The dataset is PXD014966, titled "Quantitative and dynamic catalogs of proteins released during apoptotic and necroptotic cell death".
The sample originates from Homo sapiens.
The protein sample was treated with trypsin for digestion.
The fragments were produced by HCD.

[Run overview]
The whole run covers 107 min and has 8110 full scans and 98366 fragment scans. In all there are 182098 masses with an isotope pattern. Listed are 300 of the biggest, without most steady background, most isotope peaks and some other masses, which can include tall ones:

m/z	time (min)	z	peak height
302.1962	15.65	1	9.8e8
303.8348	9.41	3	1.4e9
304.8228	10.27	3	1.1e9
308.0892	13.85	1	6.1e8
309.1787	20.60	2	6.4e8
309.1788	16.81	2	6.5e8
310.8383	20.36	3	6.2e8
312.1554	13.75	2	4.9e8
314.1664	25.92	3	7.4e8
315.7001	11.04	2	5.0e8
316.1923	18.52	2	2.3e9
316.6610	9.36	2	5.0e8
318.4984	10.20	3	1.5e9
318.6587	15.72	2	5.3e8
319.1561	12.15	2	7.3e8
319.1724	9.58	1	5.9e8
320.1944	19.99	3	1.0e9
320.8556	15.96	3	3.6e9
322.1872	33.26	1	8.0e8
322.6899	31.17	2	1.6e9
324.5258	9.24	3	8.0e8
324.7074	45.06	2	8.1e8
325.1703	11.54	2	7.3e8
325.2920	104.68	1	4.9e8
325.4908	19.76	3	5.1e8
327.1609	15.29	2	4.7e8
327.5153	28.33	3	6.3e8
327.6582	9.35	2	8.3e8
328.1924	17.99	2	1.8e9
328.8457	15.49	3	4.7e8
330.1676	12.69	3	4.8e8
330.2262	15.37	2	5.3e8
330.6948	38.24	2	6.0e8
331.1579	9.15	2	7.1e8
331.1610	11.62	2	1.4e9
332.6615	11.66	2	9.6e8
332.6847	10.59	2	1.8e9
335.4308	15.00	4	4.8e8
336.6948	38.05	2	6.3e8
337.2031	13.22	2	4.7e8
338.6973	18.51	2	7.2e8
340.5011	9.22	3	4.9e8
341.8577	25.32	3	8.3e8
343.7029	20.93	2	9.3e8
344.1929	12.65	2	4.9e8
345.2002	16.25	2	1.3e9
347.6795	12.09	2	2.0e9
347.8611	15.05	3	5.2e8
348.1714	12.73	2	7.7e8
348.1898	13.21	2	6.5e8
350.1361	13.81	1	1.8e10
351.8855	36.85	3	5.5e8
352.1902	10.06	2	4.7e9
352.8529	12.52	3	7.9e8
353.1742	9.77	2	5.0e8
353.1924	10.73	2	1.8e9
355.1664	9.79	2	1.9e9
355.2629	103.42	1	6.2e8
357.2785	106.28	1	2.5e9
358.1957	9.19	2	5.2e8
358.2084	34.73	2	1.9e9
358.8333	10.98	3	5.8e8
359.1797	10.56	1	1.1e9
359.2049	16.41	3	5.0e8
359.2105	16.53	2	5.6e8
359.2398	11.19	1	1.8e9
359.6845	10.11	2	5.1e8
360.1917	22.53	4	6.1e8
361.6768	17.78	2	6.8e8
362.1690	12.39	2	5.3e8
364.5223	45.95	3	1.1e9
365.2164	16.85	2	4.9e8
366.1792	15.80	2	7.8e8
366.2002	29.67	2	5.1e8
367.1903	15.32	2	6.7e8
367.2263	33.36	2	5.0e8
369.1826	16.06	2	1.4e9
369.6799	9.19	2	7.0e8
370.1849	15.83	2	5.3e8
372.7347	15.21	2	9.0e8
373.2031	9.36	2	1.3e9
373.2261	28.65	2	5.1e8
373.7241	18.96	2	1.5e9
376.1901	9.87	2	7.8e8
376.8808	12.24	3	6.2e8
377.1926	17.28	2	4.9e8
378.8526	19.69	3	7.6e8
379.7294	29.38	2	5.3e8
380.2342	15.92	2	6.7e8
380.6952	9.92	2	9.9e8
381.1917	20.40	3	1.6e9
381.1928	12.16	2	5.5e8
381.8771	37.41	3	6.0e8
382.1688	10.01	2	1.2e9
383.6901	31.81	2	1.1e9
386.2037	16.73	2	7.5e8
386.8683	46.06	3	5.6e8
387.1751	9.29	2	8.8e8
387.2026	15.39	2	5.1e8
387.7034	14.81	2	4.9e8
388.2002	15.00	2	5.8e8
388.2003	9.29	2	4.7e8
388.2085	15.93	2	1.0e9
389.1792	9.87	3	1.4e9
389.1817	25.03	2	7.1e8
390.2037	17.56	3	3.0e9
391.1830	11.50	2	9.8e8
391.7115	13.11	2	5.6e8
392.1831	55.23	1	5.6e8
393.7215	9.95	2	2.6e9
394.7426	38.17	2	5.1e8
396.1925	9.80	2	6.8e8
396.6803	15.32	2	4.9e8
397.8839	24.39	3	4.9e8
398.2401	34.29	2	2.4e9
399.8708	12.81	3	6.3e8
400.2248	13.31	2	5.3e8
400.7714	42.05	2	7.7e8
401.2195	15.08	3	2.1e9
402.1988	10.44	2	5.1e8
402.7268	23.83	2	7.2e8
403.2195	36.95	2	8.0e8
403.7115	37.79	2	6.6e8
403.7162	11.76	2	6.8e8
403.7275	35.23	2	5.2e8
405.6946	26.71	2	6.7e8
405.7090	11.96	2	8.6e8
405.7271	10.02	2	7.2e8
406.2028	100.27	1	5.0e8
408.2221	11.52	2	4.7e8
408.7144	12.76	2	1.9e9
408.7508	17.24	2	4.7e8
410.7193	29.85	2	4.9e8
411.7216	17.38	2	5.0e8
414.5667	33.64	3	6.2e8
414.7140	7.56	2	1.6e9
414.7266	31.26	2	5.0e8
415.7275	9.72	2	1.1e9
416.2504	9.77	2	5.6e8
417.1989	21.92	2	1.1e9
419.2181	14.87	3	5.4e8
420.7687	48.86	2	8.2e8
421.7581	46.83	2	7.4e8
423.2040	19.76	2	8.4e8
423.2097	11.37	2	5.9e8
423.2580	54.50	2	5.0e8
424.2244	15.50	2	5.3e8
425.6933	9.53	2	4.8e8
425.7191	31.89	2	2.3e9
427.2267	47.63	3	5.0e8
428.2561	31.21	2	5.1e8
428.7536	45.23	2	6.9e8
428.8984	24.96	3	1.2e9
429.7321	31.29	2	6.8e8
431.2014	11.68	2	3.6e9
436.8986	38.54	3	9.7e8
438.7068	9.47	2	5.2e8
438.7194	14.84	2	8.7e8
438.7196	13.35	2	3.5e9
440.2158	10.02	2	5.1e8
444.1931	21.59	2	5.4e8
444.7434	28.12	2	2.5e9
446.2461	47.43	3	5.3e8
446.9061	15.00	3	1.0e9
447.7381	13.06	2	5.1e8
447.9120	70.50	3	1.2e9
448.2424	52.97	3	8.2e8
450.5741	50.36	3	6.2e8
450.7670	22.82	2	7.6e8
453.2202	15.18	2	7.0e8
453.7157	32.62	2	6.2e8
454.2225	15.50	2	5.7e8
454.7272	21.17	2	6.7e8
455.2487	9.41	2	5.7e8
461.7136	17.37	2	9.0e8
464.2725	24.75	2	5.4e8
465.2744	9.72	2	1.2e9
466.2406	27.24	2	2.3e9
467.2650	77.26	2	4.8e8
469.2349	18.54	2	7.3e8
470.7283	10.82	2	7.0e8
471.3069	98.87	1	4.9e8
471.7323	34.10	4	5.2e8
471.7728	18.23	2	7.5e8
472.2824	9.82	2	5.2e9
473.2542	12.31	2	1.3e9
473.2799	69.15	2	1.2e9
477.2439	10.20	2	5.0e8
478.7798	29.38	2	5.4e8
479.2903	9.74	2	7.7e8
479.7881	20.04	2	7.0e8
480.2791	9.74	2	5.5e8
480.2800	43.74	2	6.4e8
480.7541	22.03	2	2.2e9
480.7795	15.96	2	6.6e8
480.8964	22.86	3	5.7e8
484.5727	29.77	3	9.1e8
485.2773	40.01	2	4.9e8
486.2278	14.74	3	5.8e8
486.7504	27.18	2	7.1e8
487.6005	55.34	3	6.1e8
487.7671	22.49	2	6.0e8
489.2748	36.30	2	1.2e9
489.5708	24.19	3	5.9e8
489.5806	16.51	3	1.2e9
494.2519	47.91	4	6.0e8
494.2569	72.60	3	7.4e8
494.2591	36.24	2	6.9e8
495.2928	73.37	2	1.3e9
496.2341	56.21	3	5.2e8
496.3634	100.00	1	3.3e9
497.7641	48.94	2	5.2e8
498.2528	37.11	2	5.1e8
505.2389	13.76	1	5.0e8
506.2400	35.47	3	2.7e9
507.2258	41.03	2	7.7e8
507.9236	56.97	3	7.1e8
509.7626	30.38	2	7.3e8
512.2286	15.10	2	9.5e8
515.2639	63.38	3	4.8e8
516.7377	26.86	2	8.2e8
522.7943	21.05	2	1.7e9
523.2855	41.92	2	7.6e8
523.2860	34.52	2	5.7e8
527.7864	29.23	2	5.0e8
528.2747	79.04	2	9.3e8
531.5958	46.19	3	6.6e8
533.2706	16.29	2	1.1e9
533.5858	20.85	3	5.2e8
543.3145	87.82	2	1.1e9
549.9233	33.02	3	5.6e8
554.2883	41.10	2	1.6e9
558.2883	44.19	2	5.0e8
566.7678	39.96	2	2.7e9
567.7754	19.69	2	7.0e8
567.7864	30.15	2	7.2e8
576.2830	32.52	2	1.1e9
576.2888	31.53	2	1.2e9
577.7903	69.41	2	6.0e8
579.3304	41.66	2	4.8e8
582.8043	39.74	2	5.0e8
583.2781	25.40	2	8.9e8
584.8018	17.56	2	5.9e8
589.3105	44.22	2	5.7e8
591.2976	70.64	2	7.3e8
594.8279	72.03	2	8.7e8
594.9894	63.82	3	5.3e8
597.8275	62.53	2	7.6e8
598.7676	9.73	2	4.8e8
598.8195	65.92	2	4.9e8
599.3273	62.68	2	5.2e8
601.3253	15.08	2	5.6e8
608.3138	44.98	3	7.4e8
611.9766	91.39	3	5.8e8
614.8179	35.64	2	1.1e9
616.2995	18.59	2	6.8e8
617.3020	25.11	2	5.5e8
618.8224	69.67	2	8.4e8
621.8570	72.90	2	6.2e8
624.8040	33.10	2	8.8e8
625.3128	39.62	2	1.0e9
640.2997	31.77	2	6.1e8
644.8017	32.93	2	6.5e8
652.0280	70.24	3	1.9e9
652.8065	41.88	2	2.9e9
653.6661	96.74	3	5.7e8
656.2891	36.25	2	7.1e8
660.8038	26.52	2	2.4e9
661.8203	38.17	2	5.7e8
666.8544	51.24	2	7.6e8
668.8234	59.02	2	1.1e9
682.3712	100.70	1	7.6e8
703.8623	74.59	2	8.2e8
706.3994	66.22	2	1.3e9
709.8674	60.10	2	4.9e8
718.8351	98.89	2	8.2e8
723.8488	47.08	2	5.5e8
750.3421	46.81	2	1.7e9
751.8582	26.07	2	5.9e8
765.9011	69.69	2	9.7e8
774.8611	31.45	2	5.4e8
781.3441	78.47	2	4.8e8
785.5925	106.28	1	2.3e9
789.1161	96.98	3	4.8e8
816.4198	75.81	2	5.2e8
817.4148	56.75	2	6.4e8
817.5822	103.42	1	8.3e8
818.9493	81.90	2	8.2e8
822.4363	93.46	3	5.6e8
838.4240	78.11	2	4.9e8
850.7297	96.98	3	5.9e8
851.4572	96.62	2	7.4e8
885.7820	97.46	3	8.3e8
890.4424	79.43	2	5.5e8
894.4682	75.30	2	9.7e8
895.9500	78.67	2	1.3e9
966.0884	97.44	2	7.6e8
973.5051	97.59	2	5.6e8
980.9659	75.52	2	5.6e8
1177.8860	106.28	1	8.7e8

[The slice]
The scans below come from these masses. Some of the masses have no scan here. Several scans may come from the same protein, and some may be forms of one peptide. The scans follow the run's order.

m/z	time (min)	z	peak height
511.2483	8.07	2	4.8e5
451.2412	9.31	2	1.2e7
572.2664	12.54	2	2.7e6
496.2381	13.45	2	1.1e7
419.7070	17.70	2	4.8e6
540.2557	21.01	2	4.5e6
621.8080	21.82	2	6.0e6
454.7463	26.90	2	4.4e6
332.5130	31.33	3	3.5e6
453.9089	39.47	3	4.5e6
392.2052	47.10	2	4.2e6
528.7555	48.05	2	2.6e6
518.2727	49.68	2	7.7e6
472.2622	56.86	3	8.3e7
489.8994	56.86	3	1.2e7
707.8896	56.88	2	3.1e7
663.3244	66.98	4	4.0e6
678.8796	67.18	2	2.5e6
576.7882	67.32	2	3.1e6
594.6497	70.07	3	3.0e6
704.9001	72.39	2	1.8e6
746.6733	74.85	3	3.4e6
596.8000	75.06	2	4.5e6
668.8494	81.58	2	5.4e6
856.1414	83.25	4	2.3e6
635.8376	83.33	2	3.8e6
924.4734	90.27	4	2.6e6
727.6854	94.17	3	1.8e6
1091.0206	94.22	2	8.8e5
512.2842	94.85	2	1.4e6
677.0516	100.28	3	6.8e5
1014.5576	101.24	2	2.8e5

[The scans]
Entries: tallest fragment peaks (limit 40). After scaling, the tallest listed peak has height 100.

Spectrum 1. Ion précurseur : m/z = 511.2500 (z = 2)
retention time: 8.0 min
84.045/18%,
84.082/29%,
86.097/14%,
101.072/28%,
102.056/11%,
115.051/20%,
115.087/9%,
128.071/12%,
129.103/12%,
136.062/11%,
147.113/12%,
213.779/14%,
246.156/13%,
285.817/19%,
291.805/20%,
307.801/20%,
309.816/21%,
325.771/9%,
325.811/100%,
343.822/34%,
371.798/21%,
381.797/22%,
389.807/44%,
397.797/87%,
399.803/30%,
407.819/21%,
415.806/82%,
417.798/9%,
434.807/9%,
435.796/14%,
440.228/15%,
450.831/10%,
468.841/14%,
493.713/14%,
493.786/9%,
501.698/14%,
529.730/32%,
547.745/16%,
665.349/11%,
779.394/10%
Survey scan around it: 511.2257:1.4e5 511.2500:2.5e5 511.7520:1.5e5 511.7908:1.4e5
Peptide call: GGQNSTAASTK
Probability: 90%
Protein: Synergin gamma (SYNRG, Q9UMZ2)
Peak annotations: immonium Q-NH3 84.045, immonium K-NH3 84.082, immonium Q 101.072, b2 115.051, y1-H2O 129.103, y1 147.113, y7 665.349, y8 779.394

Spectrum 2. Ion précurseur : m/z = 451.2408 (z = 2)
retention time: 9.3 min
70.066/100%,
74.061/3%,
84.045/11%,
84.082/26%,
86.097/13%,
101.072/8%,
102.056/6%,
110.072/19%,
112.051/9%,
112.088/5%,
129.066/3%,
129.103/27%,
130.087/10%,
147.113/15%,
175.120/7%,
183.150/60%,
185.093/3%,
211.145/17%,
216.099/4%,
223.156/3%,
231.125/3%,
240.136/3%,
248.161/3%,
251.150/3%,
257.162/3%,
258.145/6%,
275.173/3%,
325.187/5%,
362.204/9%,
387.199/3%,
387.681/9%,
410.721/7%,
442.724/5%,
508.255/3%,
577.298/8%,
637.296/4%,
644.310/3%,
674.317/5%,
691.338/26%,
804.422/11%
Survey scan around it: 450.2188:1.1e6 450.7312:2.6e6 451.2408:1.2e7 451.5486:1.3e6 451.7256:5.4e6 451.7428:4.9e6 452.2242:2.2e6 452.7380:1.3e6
Peptide call: PLNSQSQK
Probability: 99%
Protein: Mediator of DNA damage checkpoint protein 1 (MDC1, Q14676)
Peak annotations: immonium P 70.066, immonium Q-NH3 84.045, immonium K-NH3 84.082, immonium L/I 86.097, immonium Q 101.072, y1-H2O 129.103, y1-NH3 130.087, y1 147.113, a2 183.150, b2 211.145, internal SQ 216.099, y2-H2O 257.162, y2-NH3 258.145, y2 275.173, b3 325.187, y3 362.204, parent-NH3^2+ 442.724, y5 577.298, y6-NH3 674.317, y6 691.338, y7 804.422

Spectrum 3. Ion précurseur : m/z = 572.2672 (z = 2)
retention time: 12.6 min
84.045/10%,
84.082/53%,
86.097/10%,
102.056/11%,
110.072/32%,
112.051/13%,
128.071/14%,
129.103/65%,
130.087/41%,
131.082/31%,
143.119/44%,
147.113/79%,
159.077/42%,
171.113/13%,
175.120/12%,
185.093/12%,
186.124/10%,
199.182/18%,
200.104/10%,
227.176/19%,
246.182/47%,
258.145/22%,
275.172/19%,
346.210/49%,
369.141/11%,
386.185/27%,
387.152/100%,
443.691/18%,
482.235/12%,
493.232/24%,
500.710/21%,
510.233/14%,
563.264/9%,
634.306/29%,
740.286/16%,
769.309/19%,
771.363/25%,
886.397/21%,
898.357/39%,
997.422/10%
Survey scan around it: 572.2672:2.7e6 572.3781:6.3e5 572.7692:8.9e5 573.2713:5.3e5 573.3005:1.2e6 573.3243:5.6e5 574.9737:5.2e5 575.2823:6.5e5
Peptide call: SAVDHGSDEVK
Probability: 99%
Protein: T-complex protein 1 subunit beta (CCT2, P78371)
Peak annotations: immonium E-H2O 84.045, immonium K-NH3 84.082, immonium E 102.056, immonium H 110.072, y1-H2O 129.103, y1-NH3 130.087, a2 131.082, internal AV-CO 143.119, y1 147.113, b2 159.077, internal AV 171.113, y2 246.182, b3 258.145, y7^2+ 386.185, a5 482.235, y9^2+ 493.232, b5 510.233, parent-H2O^2+ 563.264, y6 634.306, b8 769.309, y7 771.363, y8 886.397, b9 898.357, b10 997.422

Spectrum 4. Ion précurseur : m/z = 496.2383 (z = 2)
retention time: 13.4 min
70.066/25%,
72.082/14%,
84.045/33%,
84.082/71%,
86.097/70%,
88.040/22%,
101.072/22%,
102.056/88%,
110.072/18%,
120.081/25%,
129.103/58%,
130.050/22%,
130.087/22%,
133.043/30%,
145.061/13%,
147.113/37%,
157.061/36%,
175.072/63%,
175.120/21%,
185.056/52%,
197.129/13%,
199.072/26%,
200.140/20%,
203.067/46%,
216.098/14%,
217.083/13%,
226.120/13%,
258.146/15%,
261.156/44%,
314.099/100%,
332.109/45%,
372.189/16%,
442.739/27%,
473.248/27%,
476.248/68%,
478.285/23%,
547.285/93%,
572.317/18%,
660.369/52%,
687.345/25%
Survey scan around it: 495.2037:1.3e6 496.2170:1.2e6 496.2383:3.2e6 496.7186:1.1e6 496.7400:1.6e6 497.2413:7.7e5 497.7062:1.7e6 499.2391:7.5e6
Peptide call: DSELASQNK
Probability: 99%
Protein: Sister chromatid cohesion protein PDS5 homolog B (PDS5B, Q9NTI5)
Peak annotations: immonium E-H2O 84.045, immonium K-NH3 84.082, immonium L/I 86.097, a1 88.040, immonium Q 101.072, immonium E 102.056, y1-H2O 129.103, y1-NH3 130.087, y1 147.113, a2 175.072, b2-H2O 185.056, internal SE-H2O 199.072, b2 203.067, internal SQ 216.098, internal SE 217.083, y2 261.156, b3-H2O 314.099, b3 332.109, y3-NH3 372.189, y4 476.248, y5 547.285, y6 660.369

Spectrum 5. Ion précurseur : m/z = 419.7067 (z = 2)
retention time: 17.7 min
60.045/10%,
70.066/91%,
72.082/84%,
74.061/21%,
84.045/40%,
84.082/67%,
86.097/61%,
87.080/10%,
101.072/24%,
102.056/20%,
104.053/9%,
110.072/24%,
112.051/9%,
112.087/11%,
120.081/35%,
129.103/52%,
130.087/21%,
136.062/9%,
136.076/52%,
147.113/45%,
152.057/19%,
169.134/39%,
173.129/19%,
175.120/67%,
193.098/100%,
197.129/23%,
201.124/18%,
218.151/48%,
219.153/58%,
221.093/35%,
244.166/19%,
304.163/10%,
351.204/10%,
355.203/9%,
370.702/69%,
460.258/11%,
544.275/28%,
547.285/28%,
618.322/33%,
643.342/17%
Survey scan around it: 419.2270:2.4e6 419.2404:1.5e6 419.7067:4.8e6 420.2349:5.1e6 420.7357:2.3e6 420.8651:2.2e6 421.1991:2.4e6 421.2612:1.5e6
Peptide call: GYASGVER
Probability: 99%
Protein: Unconventional myosin-IXb (MYO9B, Q13459)
Peak annotations: immonium S 60.045, immonium V 72.082, immonium E-H2O 84.045, immonium E 102.056, immonium R-NH3 112.087, immonium Y 136.076, y1 175.120, a2 193.098, b2 221.093, y2 304.163, y4 460.258, y5 547.285, y6 618.322

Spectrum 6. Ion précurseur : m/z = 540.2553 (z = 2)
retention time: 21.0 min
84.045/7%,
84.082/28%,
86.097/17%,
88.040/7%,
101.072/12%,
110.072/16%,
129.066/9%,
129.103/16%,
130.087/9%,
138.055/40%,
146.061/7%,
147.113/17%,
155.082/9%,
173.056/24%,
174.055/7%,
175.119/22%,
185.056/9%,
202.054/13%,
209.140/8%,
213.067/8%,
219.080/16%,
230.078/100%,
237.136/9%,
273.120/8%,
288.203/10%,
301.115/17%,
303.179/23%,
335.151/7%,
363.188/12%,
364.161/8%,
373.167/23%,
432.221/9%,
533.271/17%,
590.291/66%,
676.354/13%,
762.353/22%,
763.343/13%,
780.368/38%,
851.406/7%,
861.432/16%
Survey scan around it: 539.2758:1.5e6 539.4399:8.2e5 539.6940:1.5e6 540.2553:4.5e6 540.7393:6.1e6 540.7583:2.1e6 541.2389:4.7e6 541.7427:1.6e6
Peptide call: AM(ox)NAAEITDK
Probability: 80%
Protein: ADP-ribosylation factor 1 (ARF1, P84077) (or a close relative), if the peptide is right
Peak annotations: immonium E-H2O 84.045, immonium K-NH3 84.082, immonium L/I 86.097, immonium D 88.040, y1-H2O 129.103, y1-NH3 130.087, y1 147.113, b2-CH4SO 155.082, b2 219.080, y3 363.188, y6 676.354, y8 861.432

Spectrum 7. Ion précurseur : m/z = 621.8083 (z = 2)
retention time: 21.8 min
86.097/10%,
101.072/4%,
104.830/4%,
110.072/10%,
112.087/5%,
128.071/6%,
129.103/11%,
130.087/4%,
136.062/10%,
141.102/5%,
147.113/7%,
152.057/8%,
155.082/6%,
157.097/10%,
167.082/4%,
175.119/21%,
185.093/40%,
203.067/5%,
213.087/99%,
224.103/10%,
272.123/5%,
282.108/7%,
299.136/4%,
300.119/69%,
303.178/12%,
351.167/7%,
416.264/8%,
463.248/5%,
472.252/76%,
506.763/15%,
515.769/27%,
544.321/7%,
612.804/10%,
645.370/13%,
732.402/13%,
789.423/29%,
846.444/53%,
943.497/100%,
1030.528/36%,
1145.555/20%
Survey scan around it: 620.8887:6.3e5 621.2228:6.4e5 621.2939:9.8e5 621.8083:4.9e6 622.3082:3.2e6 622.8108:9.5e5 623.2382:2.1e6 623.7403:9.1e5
Peptide call: PDSPGGSTQIQR
Probability: 99%
Protein: Unconventional myosin-IXb (MYO9B, Q13459)
Peak annotations: immonium L/I 86.097, immonium Q 101.072, immonium R-NH3 112.087, internal PG 155.082, y1 175.119, a2 185.093, internal DS 203.067, b2 213.087, a3 272.123, b3-H2O 282.108, internal SPGG 299.136, b3 300.119, y2 303.178, y3 416.264, y9-H2O^2+ 463.248, y9^2+ 472.252, y10-H2O^2+ 506.763, y10^2+ 515.769, y4 544.321, parent-H2O^2+ 612.804, y5 645.370, y6 732.402, y7 789.423, y8 846.444, y9 943.497, y10 1030.528, y11 1145.555

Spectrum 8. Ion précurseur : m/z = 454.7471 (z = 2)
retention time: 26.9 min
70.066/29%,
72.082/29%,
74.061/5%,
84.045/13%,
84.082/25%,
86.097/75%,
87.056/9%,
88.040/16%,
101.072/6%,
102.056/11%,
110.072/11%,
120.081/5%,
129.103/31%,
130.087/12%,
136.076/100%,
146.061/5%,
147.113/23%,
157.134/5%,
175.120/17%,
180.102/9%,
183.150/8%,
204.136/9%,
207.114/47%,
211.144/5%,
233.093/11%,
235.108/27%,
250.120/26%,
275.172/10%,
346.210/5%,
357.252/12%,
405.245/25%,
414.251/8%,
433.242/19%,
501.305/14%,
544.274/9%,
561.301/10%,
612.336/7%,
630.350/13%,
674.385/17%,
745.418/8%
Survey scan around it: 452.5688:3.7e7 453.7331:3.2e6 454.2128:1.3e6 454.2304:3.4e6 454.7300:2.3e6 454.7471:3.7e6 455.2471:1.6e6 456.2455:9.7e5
Peptide call: YALQSAAGK
Probability: 99%
Protein: Sister chromatid cohesion protein PDS5 homolog B (PDS5B, Q9NTI5)
Peak annotations: immonium Q-NH3 84.045, immonium K-NH3 84.082, immonium L/I 86.097, immonium Q 101.072, y1-H2O 129.103, y1-NH3 130.087, immonium Y 136.076, y1 147.113, y2 204.136, a2 207.114, b2 235.108, y3 275.172, y4 346.210, y5 433.242, y6-NH3 544.274, y6 561.301, y7 674.385, y8 745.418

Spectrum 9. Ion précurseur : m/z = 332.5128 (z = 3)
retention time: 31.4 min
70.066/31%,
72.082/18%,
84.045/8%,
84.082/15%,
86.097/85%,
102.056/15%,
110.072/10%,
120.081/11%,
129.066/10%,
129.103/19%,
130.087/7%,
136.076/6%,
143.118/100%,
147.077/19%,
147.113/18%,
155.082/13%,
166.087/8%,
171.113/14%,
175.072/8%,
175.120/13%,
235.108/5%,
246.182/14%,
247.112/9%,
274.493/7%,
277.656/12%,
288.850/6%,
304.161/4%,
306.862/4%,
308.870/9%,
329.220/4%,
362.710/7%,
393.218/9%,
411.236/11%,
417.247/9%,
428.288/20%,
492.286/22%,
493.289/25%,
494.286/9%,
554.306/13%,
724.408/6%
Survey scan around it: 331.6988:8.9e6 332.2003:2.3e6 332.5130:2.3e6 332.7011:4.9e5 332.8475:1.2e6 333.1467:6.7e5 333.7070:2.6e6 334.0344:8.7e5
Peptide call: SSPGIHLER
Probability: 99%
Protein: Mediator of DNA damage checkpoint protein 1 (MDC1, Q14676)
Peak annotations: immonium P 70.066, immonium E-H2O 84.045, immonium L/I 86.097, immonium E 102.056, immonium H 110.072, a2 147.077, b2 175.072, y1 175.120, y7^3+ 274.493, y4^2+ 277.656, y2 304.161, y6^2+ 362.710, y7^2+ 411.236, y3 417.247, y4 554.306, y6 724.408

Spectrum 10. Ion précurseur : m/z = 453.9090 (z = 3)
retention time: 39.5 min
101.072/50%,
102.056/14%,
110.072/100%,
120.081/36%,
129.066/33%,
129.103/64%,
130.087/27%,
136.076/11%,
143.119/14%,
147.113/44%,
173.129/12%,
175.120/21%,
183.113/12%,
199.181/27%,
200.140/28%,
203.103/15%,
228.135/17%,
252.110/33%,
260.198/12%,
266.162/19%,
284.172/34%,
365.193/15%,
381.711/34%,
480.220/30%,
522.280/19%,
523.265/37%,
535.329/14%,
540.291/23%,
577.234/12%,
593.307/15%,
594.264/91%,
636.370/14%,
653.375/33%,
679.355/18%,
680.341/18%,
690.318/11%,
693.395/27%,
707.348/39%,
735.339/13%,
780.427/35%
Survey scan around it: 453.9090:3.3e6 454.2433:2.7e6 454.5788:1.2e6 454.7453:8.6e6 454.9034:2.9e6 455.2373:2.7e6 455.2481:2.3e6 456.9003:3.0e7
Peptide call: HNLDNLLQQHK
Probability: 99%
Protein: Nuclear receptor corepressor 1 (NCOR1, O75376)
Peak annotations: immonium Q 101.072, immonium H 110.072, y1-H2O 129.103, y1-NH3 130.087, y1 147.113, internal NL-CO 200.140, internal NL 228.135, b2 252.110, y2-H2O 266.162, y2 284.172, b3 365.193, b4 480.220, y4-H2O 522.280, y4-NH3 523.265, y4 540.291, b5-NH3 577.234, b5 594.264, y5 653.375, a6 679.355, b6-NH3 690.318, b6 707.348
Looks chimeric with: GASGTFQLK, 2+, precursor 454.75. Ions: b2 129.066, y2 260.198, y4 535.329, y5 636.370, y6 693.395, y7 780.427

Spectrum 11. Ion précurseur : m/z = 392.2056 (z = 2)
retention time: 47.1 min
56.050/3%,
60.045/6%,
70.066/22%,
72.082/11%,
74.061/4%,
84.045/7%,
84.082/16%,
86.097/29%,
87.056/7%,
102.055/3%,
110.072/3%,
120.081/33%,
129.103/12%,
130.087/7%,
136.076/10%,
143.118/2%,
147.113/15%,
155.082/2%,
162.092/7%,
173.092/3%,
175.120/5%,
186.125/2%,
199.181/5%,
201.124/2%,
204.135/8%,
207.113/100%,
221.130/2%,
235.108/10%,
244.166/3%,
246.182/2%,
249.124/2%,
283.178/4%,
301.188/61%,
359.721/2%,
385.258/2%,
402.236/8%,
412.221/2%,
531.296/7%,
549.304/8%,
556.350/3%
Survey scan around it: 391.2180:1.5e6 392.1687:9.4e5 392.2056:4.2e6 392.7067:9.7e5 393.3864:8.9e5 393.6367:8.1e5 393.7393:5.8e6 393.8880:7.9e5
Peptide call: SFFTPGK
Probability: 99%
Protein: Sister chromatid cohesion protein PDS5 homolog B (PDS5B, Q9NTI5)
Peak annotations: a1 60.045, immonium P 70.066, immonium T 74.061, immonium K-NH3 84.082, immonium F 120.081, y1-H2O 129.103, y1-NH3 130.087, y1 147.113, internal PG 155.082, y2-H2O 186.125, y2 204.135, a2 207.113, internal FT-CO 221.130, b2 235.108, internal FT 249.124, y3-H2O 283.178, y3 301.188, y4 402.236, y5-H2O 531.296, y5 549.304

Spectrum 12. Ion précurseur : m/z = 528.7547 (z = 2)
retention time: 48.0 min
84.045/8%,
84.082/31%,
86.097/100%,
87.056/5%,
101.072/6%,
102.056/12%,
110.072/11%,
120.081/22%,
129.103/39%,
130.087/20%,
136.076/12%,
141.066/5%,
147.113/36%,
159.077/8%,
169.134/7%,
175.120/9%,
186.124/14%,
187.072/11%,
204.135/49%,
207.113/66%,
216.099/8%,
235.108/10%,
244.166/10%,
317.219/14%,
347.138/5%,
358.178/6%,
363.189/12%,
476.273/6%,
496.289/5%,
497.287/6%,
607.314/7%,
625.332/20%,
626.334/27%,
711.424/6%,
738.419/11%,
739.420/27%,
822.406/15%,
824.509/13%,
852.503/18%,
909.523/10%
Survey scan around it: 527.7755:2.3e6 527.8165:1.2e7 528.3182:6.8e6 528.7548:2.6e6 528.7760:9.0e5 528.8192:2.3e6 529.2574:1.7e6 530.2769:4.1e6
Peptide call: SFSQMISEK
Probability: 99%
Protein: Unconventional myosin-IXb (MYO9B, Q13459)
Peak annotations: immonium E-H2O 84.045, immonium K-NH3 84.082, immonium L/I 86.097, immonium Q 101.072, immonium E 102.056, immonium F 120.081, y1-H2O 129.103, y1-NH3 130.087, y1 147.113, a2 207.113, internal SQ 216.099, b2 235.108, internal SQM 347.138, y3 363.189, y4 476.273, y5 607.314, y7 822.406
Looks chimeric with: RIPEEILGK, 2+, precursor 527.82. Ions: y2 204.135, y3 317.219, b4 496.289, b5 625.332, b6 738.419

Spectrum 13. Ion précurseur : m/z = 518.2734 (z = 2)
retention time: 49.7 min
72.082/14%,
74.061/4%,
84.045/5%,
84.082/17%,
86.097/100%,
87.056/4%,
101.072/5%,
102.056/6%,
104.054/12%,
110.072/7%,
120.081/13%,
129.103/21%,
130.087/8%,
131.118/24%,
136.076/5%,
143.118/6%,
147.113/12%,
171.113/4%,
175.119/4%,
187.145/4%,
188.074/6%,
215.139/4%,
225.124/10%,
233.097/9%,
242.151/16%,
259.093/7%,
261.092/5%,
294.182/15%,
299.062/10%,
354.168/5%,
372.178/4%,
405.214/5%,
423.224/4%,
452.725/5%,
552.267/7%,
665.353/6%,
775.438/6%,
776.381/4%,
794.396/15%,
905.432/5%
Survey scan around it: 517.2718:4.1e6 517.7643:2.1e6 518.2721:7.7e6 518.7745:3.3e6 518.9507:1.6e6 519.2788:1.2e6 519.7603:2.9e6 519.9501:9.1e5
Peptide call: LQEIEEFK
Probability: 99%
Protein: Protein PET100 homolog, mitochondrial (PET100, P0DJ07)
Peak annotations: immonium E-H2O 84.045, immonium K-NH3 84.082, immonium L/I 86.097, immonium Q 101.072, immonium E 102.056, immonium F 120.081, y1-H2O 129.103, y1-NH3 130.087, y1 147.113, b2-NH3 225.124, b2 242.151, internal EE 259.093, y2 294.182, b3-NH3 354.168, internal EIE 372.178, y3-H2O 405.214, y3 423.224, y7-H2O^2+ 452.725, y4 552.267, y5 665.353, y6-H2O 776.381, y6 794.396, y7-NH3 905.432

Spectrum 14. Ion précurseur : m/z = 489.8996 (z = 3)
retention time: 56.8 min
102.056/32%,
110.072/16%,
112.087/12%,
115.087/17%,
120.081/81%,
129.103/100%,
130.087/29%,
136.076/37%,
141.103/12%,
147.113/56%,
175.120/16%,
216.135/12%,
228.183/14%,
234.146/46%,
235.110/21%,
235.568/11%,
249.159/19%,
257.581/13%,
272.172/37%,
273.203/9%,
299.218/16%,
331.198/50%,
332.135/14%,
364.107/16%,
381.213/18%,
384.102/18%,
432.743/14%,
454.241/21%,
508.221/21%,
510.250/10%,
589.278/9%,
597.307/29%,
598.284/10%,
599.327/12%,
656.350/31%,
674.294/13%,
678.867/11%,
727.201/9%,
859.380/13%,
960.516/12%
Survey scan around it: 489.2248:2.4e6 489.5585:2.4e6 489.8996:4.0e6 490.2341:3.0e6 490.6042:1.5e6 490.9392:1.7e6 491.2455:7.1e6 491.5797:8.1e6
Peptide call: RVC(cam)EEIAIIPSK and an iron(III) ion in place of three protons (+52.911 Da), position not fixed by the fragments
Probability: 40%
Protein: Small ribosomal subunit protein eS17 (RPS17, P08708), if the peptide is right
Peak annotations: immonium E 102.056, immonium R-NH3 112.087, y1-H2O 129.103, y1-NH3 130.087, y1 147.113, y2-H2O 216.135, a2 228.183, y2 234.146, y3 331.198, b5^2+ 364.107, b5 727.201

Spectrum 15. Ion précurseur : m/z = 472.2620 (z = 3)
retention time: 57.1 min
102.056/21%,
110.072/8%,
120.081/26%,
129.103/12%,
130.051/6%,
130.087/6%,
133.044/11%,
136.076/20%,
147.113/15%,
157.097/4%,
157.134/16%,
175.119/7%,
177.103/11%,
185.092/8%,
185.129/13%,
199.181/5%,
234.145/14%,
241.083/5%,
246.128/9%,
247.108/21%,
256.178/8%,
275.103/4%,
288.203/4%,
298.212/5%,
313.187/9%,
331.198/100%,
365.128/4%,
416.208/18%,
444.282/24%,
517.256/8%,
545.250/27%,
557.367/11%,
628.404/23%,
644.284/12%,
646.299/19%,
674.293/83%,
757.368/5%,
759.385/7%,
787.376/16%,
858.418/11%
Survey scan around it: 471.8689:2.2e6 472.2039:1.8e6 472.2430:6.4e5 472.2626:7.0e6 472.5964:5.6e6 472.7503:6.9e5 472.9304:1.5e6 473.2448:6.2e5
Peptide call: RVC(cam)EEIAIIPSK
Probability: 99%
Protein: Small ribosomal subunit protein eS17 (RPS17, P08708)
Peak annotations: immonium E 102.056, y1-H2O 129.103, y1-NH3 130.087, immonium C(cam) 133.044, y1 147.113, y3-H2O^2+ 157.097, internal IA-CO 157.134, internal PS 185.092, internal IA 185.129, y2 234.145, b2 256.178, internal IAI 298.212, y3-H2O 313.187, y3 331.198, b3 416.208, y4 444.282, a4 517.256, b4 545.250, y5 557.367, y6 628.404, a5 646.299, b5 674.293, a6 759.385, b6 787.376, b7 858.418

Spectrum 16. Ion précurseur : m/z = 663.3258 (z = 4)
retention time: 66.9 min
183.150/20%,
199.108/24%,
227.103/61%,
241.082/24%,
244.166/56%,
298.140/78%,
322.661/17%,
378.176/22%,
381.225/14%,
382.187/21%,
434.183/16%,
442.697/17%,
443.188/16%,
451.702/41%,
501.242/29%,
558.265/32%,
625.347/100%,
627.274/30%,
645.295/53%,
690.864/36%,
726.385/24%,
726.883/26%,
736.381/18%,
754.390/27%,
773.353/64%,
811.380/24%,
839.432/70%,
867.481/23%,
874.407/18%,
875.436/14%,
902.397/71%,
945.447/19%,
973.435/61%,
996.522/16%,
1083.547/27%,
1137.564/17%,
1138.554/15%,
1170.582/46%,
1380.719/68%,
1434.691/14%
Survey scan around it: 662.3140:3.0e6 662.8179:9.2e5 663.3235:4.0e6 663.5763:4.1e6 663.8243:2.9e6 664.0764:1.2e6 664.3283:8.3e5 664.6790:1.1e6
Peptide call: TRQDGSQEAPEAPLSSELEPFHPK
Probability: 99%
Protein: Mediator of DNA damage checkpoint protein 1 (MDC1, Q14676)
Peak annotations: internal PE-CO 199.108, internal PE 227.103, y2 244.166, internal EAP 298.140, b7-H2O^2+ 378.176, y3 381.225, internal PFH 382.187, b8-H2O^2+ 442.697, b8-NH3^2+ 443.188, b8^2+ 451.702, b4 501.242, b5 558.265, y5 625.347, b6 645.295, y12^2+ 690.864, y13^2+ 726.385, y13^2+ iso1 726.883, y6-H2O 736.381, y6 754.390, b7 773.353, y15^2+ 839.432, y7 867.481, a8 874.407, b8 902.397, a9 945.447, b9 973.435, y8 996.522, y9 1083.547, y10 1170.582, y12 1380.719

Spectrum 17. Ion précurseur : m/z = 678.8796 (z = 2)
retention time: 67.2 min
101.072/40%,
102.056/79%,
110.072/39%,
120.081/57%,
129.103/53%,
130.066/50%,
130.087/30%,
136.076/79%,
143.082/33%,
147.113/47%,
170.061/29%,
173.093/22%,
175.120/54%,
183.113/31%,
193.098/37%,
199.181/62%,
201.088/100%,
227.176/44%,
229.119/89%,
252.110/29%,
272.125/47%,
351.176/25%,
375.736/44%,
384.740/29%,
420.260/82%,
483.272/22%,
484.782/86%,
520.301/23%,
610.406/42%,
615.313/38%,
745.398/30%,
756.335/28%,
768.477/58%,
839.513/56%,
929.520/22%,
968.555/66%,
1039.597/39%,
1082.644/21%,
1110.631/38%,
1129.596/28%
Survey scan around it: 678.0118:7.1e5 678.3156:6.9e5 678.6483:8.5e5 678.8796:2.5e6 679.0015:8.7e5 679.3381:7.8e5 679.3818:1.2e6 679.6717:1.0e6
Peptide call: RQVLLSAAEAAEV
Probability: 99%
Protein: T-complex protein 1 subunit beta (CCT2, P78371)
Peak annotations: immonium Q 101.072, immonium E 102.056, y2-H2O 229.119, internal AAE 272.125, b7-H2O^2+ 375.736, b7^2+ 384.740, b8^2+ 420.260, b9^2+ 484.782, b10^2+ 520.301, b5 610.406, b7 768.477, b8 839.513, b9 968.555, b10 1039.597, b11 1110.631

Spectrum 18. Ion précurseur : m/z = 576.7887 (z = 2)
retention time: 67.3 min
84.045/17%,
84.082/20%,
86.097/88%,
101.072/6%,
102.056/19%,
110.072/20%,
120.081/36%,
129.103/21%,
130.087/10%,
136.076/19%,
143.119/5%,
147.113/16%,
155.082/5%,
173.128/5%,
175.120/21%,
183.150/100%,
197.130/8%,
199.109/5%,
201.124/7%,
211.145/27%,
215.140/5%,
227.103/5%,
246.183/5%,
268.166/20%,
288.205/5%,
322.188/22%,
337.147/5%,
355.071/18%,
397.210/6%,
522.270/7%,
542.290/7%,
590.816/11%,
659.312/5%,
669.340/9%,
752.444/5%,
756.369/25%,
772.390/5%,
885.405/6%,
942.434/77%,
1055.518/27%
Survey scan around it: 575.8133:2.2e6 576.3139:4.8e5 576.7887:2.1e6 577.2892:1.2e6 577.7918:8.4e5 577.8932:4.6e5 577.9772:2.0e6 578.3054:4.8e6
Peptide call: PLGESFAEFR
Probability: 99%
Protein: Synergin gamma (SYNRG, Q9UMZ2)
Peak annotations: immonium E-H2O 84.045, immonium L/I 86.097, immonium E 102.056, immonium F 120.081, y1 175.120, a2 183.150, b2 211.145, b3 268.166, y2 322.188, b4 397.210, y4 522.270, y5 669.340, y6 756.369, y7 885.405, y8 942.434, y9 1055.518

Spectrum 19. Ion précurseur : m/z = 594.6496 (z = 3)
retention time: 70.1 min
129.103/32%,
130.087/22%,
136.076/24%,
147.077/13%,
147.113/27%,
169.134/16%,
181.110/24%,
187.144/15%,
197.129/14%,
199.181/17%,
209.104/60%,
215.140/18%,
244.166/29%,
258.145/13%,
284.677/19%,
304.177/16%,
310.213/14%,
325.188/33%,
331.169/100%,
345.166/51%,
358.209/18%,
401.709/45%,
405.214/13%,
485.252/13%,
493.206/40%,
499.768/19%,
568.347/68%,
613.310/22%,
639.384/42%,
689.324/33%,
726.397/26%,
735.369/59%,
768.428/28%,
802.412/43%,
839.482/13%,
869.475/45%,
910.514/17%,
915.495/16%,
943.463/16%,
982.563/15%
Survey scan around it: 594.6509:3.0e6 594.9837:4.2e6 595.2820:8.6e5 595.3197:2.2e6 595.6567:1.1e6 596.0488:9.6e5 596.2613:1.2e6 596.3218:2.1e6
Peptide call: HALYQLLAHPNFTEK
Probability: 99%
Protein: Transformation/transcription domain-associated protein (TRRAP, Q9Y4A5)
Peak annotations: y1-H2O 129.103, y1-NH3 130.087, immonium Y 136.076, y1 147.113, a2 181.110, b2 209.104, y2-H2O 258.145, b3-H2O 304.177, internal LYQ 405.214, b4 485.252, b5 613.310, b6 726.397, y6 735.369, b7 839.482, b8 910.514, y8 943.463

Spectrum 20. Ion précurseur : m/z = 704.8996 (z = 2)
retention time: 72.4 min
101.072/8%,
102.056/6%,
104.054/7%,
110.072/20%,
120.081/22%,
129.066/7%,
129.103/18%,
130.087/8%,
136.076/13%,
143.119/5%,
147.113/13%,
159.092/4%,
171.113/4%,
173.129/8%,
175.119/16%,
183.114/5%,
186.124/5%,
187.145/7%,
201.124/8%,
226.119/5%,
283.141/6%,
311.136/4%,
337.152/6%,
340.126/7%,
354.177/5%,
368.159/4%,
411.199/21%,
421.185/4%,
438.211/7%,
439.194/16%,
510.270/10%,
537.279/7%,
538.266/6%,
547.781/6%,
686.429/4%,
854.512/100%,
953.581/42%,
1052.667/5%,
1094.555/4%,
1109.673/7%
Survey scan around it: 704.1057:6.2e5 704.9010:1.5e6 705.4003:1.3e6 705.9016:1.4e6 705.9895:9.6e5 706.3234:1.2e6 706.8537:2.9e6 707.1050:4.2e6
Peptide call: GAGNGVVPAGVILER
Probability: 90%
Protein: Mediator of DNA damage checkpoint protein 1 (MDC1, Q14676)
Peak annotations: a2 101.072, immonium E 102.056, b2 129.066, y1 175.119, internal PAG 226.119, b5-NH3 340.126, b6-H2O 438.211, b6-NH3 439.194, b7-H2O 537.279, b7-NH3 538.266, y6 686.429, y8 854.512, y9 953.581, y11 1109.673

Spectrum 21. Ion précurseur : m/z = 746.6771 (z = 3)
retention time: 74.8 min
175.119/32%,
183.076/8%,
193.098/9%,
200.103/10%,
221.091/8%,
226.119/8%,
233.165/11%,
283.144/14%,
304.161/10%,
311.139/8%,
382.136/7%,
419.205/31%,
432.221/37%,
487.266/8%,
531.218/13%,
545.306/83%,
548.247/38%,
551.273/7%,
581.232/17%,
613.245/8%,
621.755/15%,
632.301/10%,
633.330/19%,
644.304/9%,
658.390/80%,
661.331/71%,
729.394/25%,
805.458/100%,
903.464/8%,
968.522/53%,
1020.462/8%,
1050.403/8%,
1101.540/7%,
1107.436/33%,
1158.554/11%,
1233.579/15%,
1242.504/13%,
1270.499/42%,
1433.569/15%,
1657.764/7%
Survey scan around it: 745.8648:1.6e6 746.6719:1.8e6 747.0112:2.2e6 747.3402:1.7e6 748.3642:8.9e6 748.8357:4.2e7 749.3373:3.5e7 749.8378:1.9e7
Peptide call: AQDEHPQEDGYYFLLQER
Probability: 99%
Protein: Unconventional myosin-IXb (MYO9B, Q13459)
Peak annotations: y1 175.119, b2-NH3 183.076, internal GY-CO 193.098, b2 200.103, internal GY 221.091, internal PQ 226.119, internal YF-CO 283.144, y2 304.161, internal YF 311.139, internal DEH 382.136, y3 432.221, y4 545.306, b5 581.232, y5 658.390, y6 805.458, y7 968.522, b10 1107.436, a11 1242.504, b11 1270.499, b12 1433.569

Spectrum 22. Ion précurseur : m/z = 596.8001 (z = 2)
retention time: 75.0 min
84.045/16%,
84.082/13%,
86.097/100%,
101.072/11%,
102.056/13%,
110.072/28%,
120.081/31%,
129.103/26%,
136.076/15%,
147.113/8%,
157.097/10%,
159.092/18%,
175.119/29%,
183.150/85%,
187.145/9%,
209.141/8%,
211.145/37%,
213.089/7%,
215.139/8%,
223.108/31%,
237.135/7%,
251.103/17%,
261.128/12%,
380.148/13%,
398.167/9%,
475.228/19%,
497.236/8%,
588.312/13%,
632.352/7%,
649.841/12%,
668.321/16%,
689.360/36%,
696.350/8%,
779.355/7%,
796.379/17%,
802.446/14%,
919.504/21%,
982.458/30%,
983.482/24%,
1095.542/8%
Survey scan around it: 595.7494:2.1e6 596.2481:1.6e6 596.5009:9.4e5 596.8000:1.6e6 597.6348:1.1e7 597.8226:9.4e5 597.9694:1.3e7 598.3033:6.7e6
Peptide call: PLWQC(cam)YLGR
Probability: 99%
Protein: Sister chromatid cohesion protein PDS5 homolog B (PDS5B, Q9NTI5)
Peak annotations: immonium Q-NH3 84.045, immonium L/I 86.097, immonium Q 101.072, immonium Y 136.076, immonium W 159.092, y1 175.119, a2 183.150, b2 211.145, y5 668.321, y6-NH3 779.355, y6 796.379, y7 982.458, y8 1095.542

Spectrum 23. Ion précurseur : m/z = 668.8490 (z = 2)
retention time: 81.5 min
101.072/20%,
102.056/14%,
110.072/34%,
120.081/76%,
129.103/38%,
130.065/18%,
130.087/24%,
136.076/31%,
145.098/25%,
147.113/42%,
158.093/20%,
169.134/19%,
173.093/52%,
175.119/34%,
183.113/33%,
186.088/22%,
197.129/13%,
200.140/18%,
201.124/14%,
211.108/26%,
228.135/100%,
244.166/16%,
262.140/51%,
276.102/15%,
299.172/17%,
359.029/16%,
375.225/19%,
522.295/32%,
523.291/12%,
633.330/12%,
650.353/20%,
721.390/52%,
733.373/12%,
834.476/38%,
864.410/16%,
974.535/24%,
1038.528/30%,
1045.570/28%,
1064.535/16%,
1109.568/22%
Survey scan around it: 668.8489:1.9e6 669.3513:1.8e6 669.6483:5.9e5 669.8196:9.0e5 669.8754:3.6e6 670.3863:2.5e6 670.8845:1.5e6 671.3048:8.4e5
Peptide call: INAGM(ox)LAQFIDK
Probability: 99%
Protein: Replication protein A 14 kDa subunit (RPA3, P35244)
Peak annotations: immonium Q 101.072, immonium F 120.081, y1-H2O 129.103, y1-NH3 130.087, y1 147.113, internal NA-CO 158.093, internal NA 186.088, a2 200.140, b2-NH3 211.108, b2 228.135, y2 262.140, internal AGM(ox) 276.102, b3 299.172, y3 375.225, y4 522.295, y5-NH3 633.330, y5 650.353, y6 721.390, y7 834.476, y9-CH4SO 974.535, y9 1038.528, y10-CH4SO 1045.570, y10 1109.568

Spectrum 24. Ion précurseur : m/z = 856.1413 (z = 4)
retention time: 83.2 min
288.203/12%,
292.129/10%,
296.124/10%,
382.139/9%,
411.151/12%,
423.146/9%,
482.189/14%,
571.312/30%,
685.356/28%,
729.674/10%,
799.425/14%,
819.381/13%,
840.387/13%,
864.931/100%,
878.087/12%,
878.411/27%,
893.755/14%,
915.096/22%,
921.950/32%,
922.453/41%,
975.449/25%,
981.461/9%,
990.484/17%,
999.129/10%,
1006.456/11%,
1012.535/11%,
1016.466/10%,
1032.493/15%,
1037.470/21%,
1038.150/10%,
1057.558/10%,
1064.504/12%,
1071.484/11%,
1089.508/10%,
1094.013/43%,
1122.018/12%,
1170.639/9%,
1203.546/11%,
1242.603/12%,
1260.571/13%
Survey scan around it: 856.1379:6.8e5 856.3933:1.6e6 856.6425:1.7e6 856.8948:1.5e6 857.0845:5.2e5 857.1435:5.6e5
Peptide call: NPTDAYQLNYDM(ox)HNPFDIC(cam)AASYRPIYR
Probability: 60%
Protein: Coatomer subunit alpha (COPA, P53621), if the peptide is right
Peak annotations: b3-NH3 296.124, b4-NH3 411.151, b5-NH3 482.189, y11^2+ 685.356, y20^3+ 840.387, y14^2+ 864.931, y21^3+ 878.087, y15^2+ 921.950, y15^2+ iso1 922.453, y16^2+ 990.484

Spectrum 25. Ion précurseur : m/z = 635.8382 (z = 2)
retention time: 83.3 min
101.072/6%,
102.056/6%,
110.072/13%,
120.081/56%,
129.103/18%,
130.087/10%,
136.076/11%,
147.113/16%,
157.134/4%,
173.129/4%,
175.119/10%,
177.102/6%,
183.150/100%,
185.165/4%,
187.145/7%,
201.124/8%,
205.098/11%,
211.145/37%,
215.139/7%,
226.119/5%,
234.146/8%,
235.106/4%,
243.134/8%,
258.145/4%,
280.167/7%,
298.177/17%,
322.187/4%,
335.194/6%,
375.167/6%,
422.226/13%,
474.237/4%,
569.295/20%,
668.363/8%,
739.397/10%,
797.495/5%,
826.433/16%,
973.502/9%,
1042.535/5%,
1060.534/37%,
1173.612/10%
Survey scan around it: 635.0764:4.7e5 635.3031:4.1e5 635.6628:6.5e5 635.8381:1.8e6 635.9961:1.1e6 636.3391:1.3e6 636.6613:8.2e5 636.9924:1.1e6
Peptide call: PLSFSAVFSTSK
Probability: 99%
Protein: Synergin gamma (SYNRG, Q9UMZ2)
Peak annotations: immonium F 120.081, y1-H2O 129.103, y1-NH3 130.087, y1 147.113, internal LS-CO 173.129, a2 183.150, internal LS 201.124, b2 211.145, y2 234.146, internal SF 235.106, internal SAV 258.145, b3-H2O 280.167, b3 298.177, y3 335.194, y4 422.226, y5 569.295, y6 668.363, y7 739.397, y8 826.433, y9 973.502, y10 1060.534, y11 1173.612

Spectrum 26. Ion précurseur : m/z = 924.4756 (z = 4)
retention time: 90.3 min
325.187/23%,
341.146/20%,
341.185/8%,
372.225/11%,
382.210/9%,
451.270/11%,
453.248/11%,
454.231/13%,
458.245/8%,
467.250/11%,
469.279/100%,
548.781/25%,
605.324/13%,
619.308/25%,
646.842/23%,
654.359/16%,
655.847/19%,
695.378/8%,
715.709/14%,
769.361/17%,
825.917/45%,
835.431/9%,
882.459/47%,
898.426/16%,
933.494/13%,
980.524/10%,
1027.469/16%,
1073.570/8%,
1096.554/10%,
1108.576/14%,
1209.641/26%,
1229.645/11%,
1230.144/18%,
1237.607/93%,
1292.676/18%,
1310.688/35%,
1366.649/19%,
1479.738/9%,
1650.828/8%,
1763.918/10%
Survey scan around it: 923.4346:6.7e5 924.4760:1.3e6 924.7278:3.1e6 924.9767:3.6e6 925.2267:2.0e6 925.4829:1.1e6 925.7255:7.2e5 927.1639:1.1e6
Peptide call: RPDQIHSVYITPGADLPVQGALEPLEEDGQPPGAK
Probability: 90%
Protein: Unconventional myosin-IXb (MYO9B, Q13459)
Peak annotations: internal PVQ 325.187, internal PDQ 341.146, y4 372.225, internal PVQG 382.210, internal PVQGA 453.248, internal PDQI 454.231, b8-H2O^2+ 458.245, b8^2+ 467.250, y5 469.279, b9^2+ 548.781, b10^2+ 605.324, y12^2+ 619.308, b11-H2O^2+ 646.842, y7 654.359, b11^2+ 655.847, b20^3+ 715.709, b15^2+ 825.917, b16^2+ 882.459, y9 898.426, b8 933.494, b18^2+ 980.524, y10 1027.469, b9 1096.554, b21^2+ 1108.576, b10 1209.641, b23^2+ 1229.645, b23^2+ iso1 1230.144, y12 1237.607, b11-H2O 1292.676, b11 1310.688, y13 1366.649, y14 1479.738, b15 1650.828, b16 1763.918

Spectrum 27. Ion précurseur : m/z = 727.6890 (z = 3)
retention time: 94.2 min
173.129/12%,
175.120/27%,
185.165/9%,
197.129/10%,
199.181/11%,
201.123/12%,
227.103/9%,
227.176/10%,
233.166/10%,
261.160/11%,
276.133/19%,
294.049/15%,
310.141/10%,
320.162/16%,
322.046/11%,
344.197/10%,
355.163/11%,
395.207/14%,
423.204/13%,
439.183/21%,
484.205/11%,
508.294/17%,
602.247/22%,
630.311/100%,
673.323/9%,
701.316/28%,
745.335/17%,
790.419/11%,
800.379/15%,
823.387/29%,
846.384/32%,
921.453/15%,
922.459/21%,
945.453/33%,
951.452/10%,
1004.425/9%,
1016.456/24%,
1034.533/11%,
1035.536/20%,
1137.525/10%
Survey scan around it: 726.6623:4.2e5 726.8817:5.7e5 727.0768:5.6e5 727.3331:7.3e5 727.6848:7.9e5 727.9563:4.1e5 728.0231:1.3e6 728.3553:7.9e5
Peptide call: AGFFLPPDEYVVTDPEQEK
Probability: 90%
Protein: Mediator of DNA damage checkpoint protein 1 (MDC1, Q14676)
Peak annotations: b3 276.133, internal PPD 310.141, internal PEQ 355.163, a4 395.207, b4 423.204, internal PPDE 439.183, internal PEQE 484.205, internal PPDEY 602.247, y5 630.311, internal PPDEYV 701.316, y6 745.335, y14^2+ 823.387, y7 846.384, y8 945.453, b10 1137.525

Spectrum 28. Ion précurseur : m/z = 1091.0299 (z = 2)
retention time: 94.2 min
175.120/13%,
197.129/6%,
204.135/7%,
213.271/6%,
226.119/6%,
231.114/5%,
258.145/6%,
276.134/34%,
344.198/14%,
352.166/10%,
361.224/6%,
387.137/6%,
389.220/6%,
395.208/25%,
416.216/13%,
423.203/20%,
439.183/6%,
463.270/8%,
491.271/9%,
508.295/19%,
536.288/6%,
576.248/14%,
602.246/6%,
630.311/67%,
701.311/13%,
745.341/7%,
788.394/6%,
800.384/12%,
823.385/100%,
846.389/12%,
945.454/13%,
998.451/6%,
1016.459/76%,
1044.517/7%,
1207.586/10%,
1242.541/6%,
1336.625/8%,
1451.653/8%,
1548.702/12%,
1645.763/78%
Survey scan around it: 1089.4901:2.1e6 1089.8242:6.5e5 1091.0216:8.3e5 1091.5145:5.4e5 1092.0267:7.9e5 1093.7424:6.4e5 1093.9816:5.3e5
Same neutral mass as scan 27, at another charge and at about the same time. Recurring here: scan 27's b3, b4, y5, y6, y7, y8 and y14^2+.
Peptide call: AGFFLPPDEYVVTDPEQEK
Probability: 90%
Protein: Mediator of DNA damage checkpoint protein 1 (MDC1, Q14676)
Peak annotations: y2-H2O 258.145, b3 276.134, internal GFF 352.166, a4 395.208, b4 423.203, internal PPDE 439.183, a5 508.295, b5 536.288, internal PPDEY 602.246, y5 630.311, internal PPDEYV 701.311, y6 745.341, y14^2+ 823.385, y7 846.389, y8 945.454, y9 1044.517, y10 1207.586, y11 1336.625, y12 1451.653, y13 1548.702, y14 1645.763

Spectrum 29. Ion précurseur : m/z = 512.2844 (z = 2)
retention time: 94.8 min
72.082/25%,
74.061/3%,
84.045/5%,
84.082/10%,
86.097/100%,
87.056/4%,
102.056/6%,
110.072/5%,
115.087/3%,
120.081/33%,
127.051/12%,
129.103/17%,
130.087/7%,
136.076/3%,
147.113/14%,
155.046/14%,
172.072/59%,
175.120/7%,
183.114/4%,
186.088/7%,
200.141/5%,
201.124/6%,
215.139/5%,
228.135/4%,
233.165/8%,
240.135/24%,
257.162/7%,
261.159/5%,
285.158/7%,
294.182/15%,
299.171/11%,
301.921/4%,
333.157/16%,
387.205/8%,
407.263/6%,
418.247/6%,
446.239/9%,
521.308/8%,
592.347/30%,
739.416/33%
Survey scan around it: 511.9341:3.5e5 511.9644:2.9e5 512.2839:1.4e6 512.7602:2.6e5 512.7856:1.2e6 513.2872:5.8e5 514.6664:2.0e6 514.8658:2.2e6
Peptide call: GNIFANLFK
Probability: 99%
Protein: ADP-ribosylation factor 1 (ARF1, P84077)
Peak annotations: immonium K-NH3 84.082, immonium L/I 86.097, immonium N 87.056, immonium F 120.081, y1-H2O 129.103, y1-NH3 130.087, y1 147.113, b2-NH3 155.046, b2 172.072, internal AN 186.088, internal NI-CO 200.141, internal NI 228.135, a3 257.162, y4^2+ 261.159, b3 285.158, y2 294.182, internal ANL 299.171, internal FAN 333.157, y3 407.263, internal NIFA 446.239, y4 521.308, y5 592.347, y6 739.416

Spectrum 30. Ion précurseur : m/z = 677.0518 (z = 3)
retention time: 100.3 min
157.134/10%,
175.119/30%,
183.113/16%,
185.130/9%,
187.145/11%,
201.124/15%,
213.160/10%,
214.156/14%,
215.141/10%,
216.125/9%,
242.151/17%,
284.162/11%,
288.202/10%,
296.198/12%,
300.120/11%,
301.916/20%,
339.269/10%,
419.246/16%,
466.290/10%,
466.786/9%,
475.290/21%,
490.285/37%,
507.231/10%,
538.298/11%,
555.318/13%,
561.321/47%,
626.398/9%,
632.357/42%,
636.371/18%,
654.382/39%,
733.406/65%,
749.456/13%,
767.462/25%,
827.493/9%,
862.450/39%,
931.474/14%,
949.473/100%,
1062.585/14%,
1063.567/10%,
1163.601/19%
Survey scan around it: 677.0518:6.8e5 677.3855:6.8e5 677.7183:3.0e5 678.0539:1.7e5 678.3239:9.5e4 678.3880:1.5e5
Peptide call: QLALEVIVTLSETAAAMLR
Probability: 99%
Protein: Importin-5 (IPO5, O00410)
Peak annotations: internal LA-CO 157.134, y1 175.119, internal VT-H2O 183.113, internal LA 185.130, internal TL-CO 187.145, internal VT 201.124, internal VI 213.160, a2 214.156, internal TL 215.141, b2 242.151, y2 288.202, y3 419.246, y4 490.285, b5 555.318, y5 561.321, y6 632.357, b6-H2O 636.371, b6 654.382, y7 733.406, b7-H2O 749.456, b7 767.462, y8 862.450, y9-H2O 931.474, y9 949.473, y11 1163.601

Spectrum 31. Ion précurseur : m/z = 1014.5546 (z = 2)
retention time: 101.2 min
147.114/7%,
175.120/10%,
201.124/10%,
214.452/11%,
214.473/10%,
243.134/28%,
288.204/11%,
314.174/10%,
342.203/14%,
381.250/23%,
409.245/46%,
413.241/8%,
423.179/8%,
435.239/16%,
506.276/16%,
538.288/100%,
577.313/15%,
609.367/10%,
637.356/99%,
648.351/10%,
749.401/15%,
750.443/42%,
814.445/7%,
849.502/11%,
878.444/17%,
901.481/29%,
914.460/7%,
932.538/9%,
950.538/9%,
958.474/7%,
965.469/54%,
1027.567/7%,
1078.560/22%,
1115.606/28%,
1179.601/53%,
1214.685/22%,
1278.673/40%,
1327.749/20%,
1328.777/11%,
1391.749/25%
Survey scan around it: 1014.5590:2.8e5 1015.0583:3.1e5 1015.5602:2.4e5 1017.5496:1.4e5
Peptide call: (pyro)-QLALEVIVTLSETAAAM(ox)LR
Probability: 99%
Protein: Importin-5 (IPO5, O00410)
Peak annotations: y1 175.120, internal VT 201.124, internal LE 243.134, y2 288.204, internal ALE 314.174, internal LEV 342.203, a4 381.250, b4 409.245, internal ALEV 413.241, y3 435.239, y4 506.276, b5 538.288, y5 577.313, b6 637.356, y6 648.351, y7 749.401, b7 750.443, y8-CH4SO 814.445, b8 849.502, y8 878.444, y9-CH4SO 901.481, b9-H2O 932.538, y9 965.469, y10 1078.560, y11-CH4SO 1115.606, y11 1179.601, y12 1278.673, y13 1391.749

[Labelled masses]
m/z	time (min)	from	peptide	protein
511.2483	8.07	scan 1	GGQNSTAASTK	SYNRG
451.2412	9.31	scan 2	PLNSQSQK	MDC1
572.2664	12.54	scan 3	SAVDHGSDEVK	CCT2
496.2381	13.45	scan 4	DSELASQNK	PDS5B
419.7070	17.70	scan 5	GYASGVER	MYO9B
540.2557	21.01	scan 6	AM(ox)NAAEITDK (uncertain)	ARF1 (or a close relative), if the peptide is right
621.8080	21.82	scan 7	PDSPGGSTQIQR	MYO9B
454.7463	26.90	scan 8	YALQSAAGK	PDS5B
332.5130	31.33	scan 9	SSPGIHLER	MDC1
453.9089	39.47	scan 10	HNLDNLLQQHK	NCOR1
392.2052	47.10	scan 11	SFFTPGK	PDS5B
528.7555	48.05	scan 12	SFSQMISEK	MYO9B
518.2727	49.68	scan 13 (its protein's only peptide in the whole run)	LQEIEEFK	PET100 (rests on one peptide)
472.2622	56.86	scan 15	RVC(cam)EEIAIIPSK	RPS17
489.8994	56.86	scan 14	RVC(cam)EEIAIIPSK with an iron(III) ion in place of three protons (+52.911 Da); the site is not settled (only a guess)	RPS17, if the peptide is right
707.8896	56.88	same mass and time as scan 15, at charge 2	RVC(cam)EEIAIIPSK	RPS17
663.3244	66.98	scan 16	TRQDGSQEAPEAPLSSELEPFHPK	MDC1
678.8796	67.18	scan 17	RQVLLSAAEAAEV	CCT2
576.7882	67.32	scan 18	PLGESFAEFR	SYNRG
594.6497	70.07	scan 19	HALYQLLAHPNFTEK	TRRAP
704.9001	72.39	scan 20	GAGNGVVPAGVILER	MDC1
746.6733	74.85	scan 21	AQDEHPQEDGYYFLLQER	MYO9B
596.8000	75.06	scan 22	PLWQC(cam)YLGR	PDS5B
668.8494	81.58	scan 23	INAGM(ox)LAQFIDK	RPA3
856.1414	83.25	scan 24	NPTDAYQLNYDM(ox)HNPFDIC(cam)AASYRPIYR (uncertain)	COPA, if the peptide is right
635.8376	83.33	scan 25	PLSFSAVFSTSK	SYNRG
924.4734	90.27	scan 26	RPDQIHSVYITPGADLPVQGALEPLEEDGQPPGAK	MYO9B
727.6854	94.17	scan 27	AGFFLPPDEYVVTDPEQEK	MDC1
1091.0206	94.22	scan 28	AGFFLPPDEYVVTDPEQEK	MDC1
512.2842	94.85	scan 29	GNIFANLFK	ARF1
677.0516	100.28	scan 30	QLALEVIVTLSETAAAMLR	IPO5
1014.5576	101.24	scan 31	(pyro)-QLALEVIVTLSETAAAM(ox)LR	IPO5

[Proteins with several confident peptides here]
- Scans 1, 18 and 25: 3 peptides of Synergin gamma (SYNRG, Q9UMZ2). These scans cover residues 553-562, 630-641 and 734-744 of its 1314 residues.
- Scans 2, 9, 16, 20, 27 and 28: 5 peptides of Mediator of DNA damage checkpoint protein 1 (MDC1, Q14676). These scans cover residues 277-291, 504-512, 1052-1059, 1081-1104 and 1959-1977 of its 2089 residues.
- Scans 3 and 17: 2 peptides of T-complex protein 1 subunit beta (CCT2, P78371). These scans cover residues 144-154 and 501-513 of its 535 residues.
- Scans 4, 8, 11 and 22: 4 peptides of Sister chromatid cohesion protein PDS5 homolog B (PDS5B, Q9NTI5). These scans cover residues 304-321, 419-427 and 1118-1124 of its 1447 residues.
- Scans 5, 7, 12, 21 and 26: 5 peptides of Unconventional myosin-IXb (MYO9B, Q13459). These scans cover residues 95-112, 263-270, 1043-1051, 1288-1299 and 2103-2137 of its 2157 residues.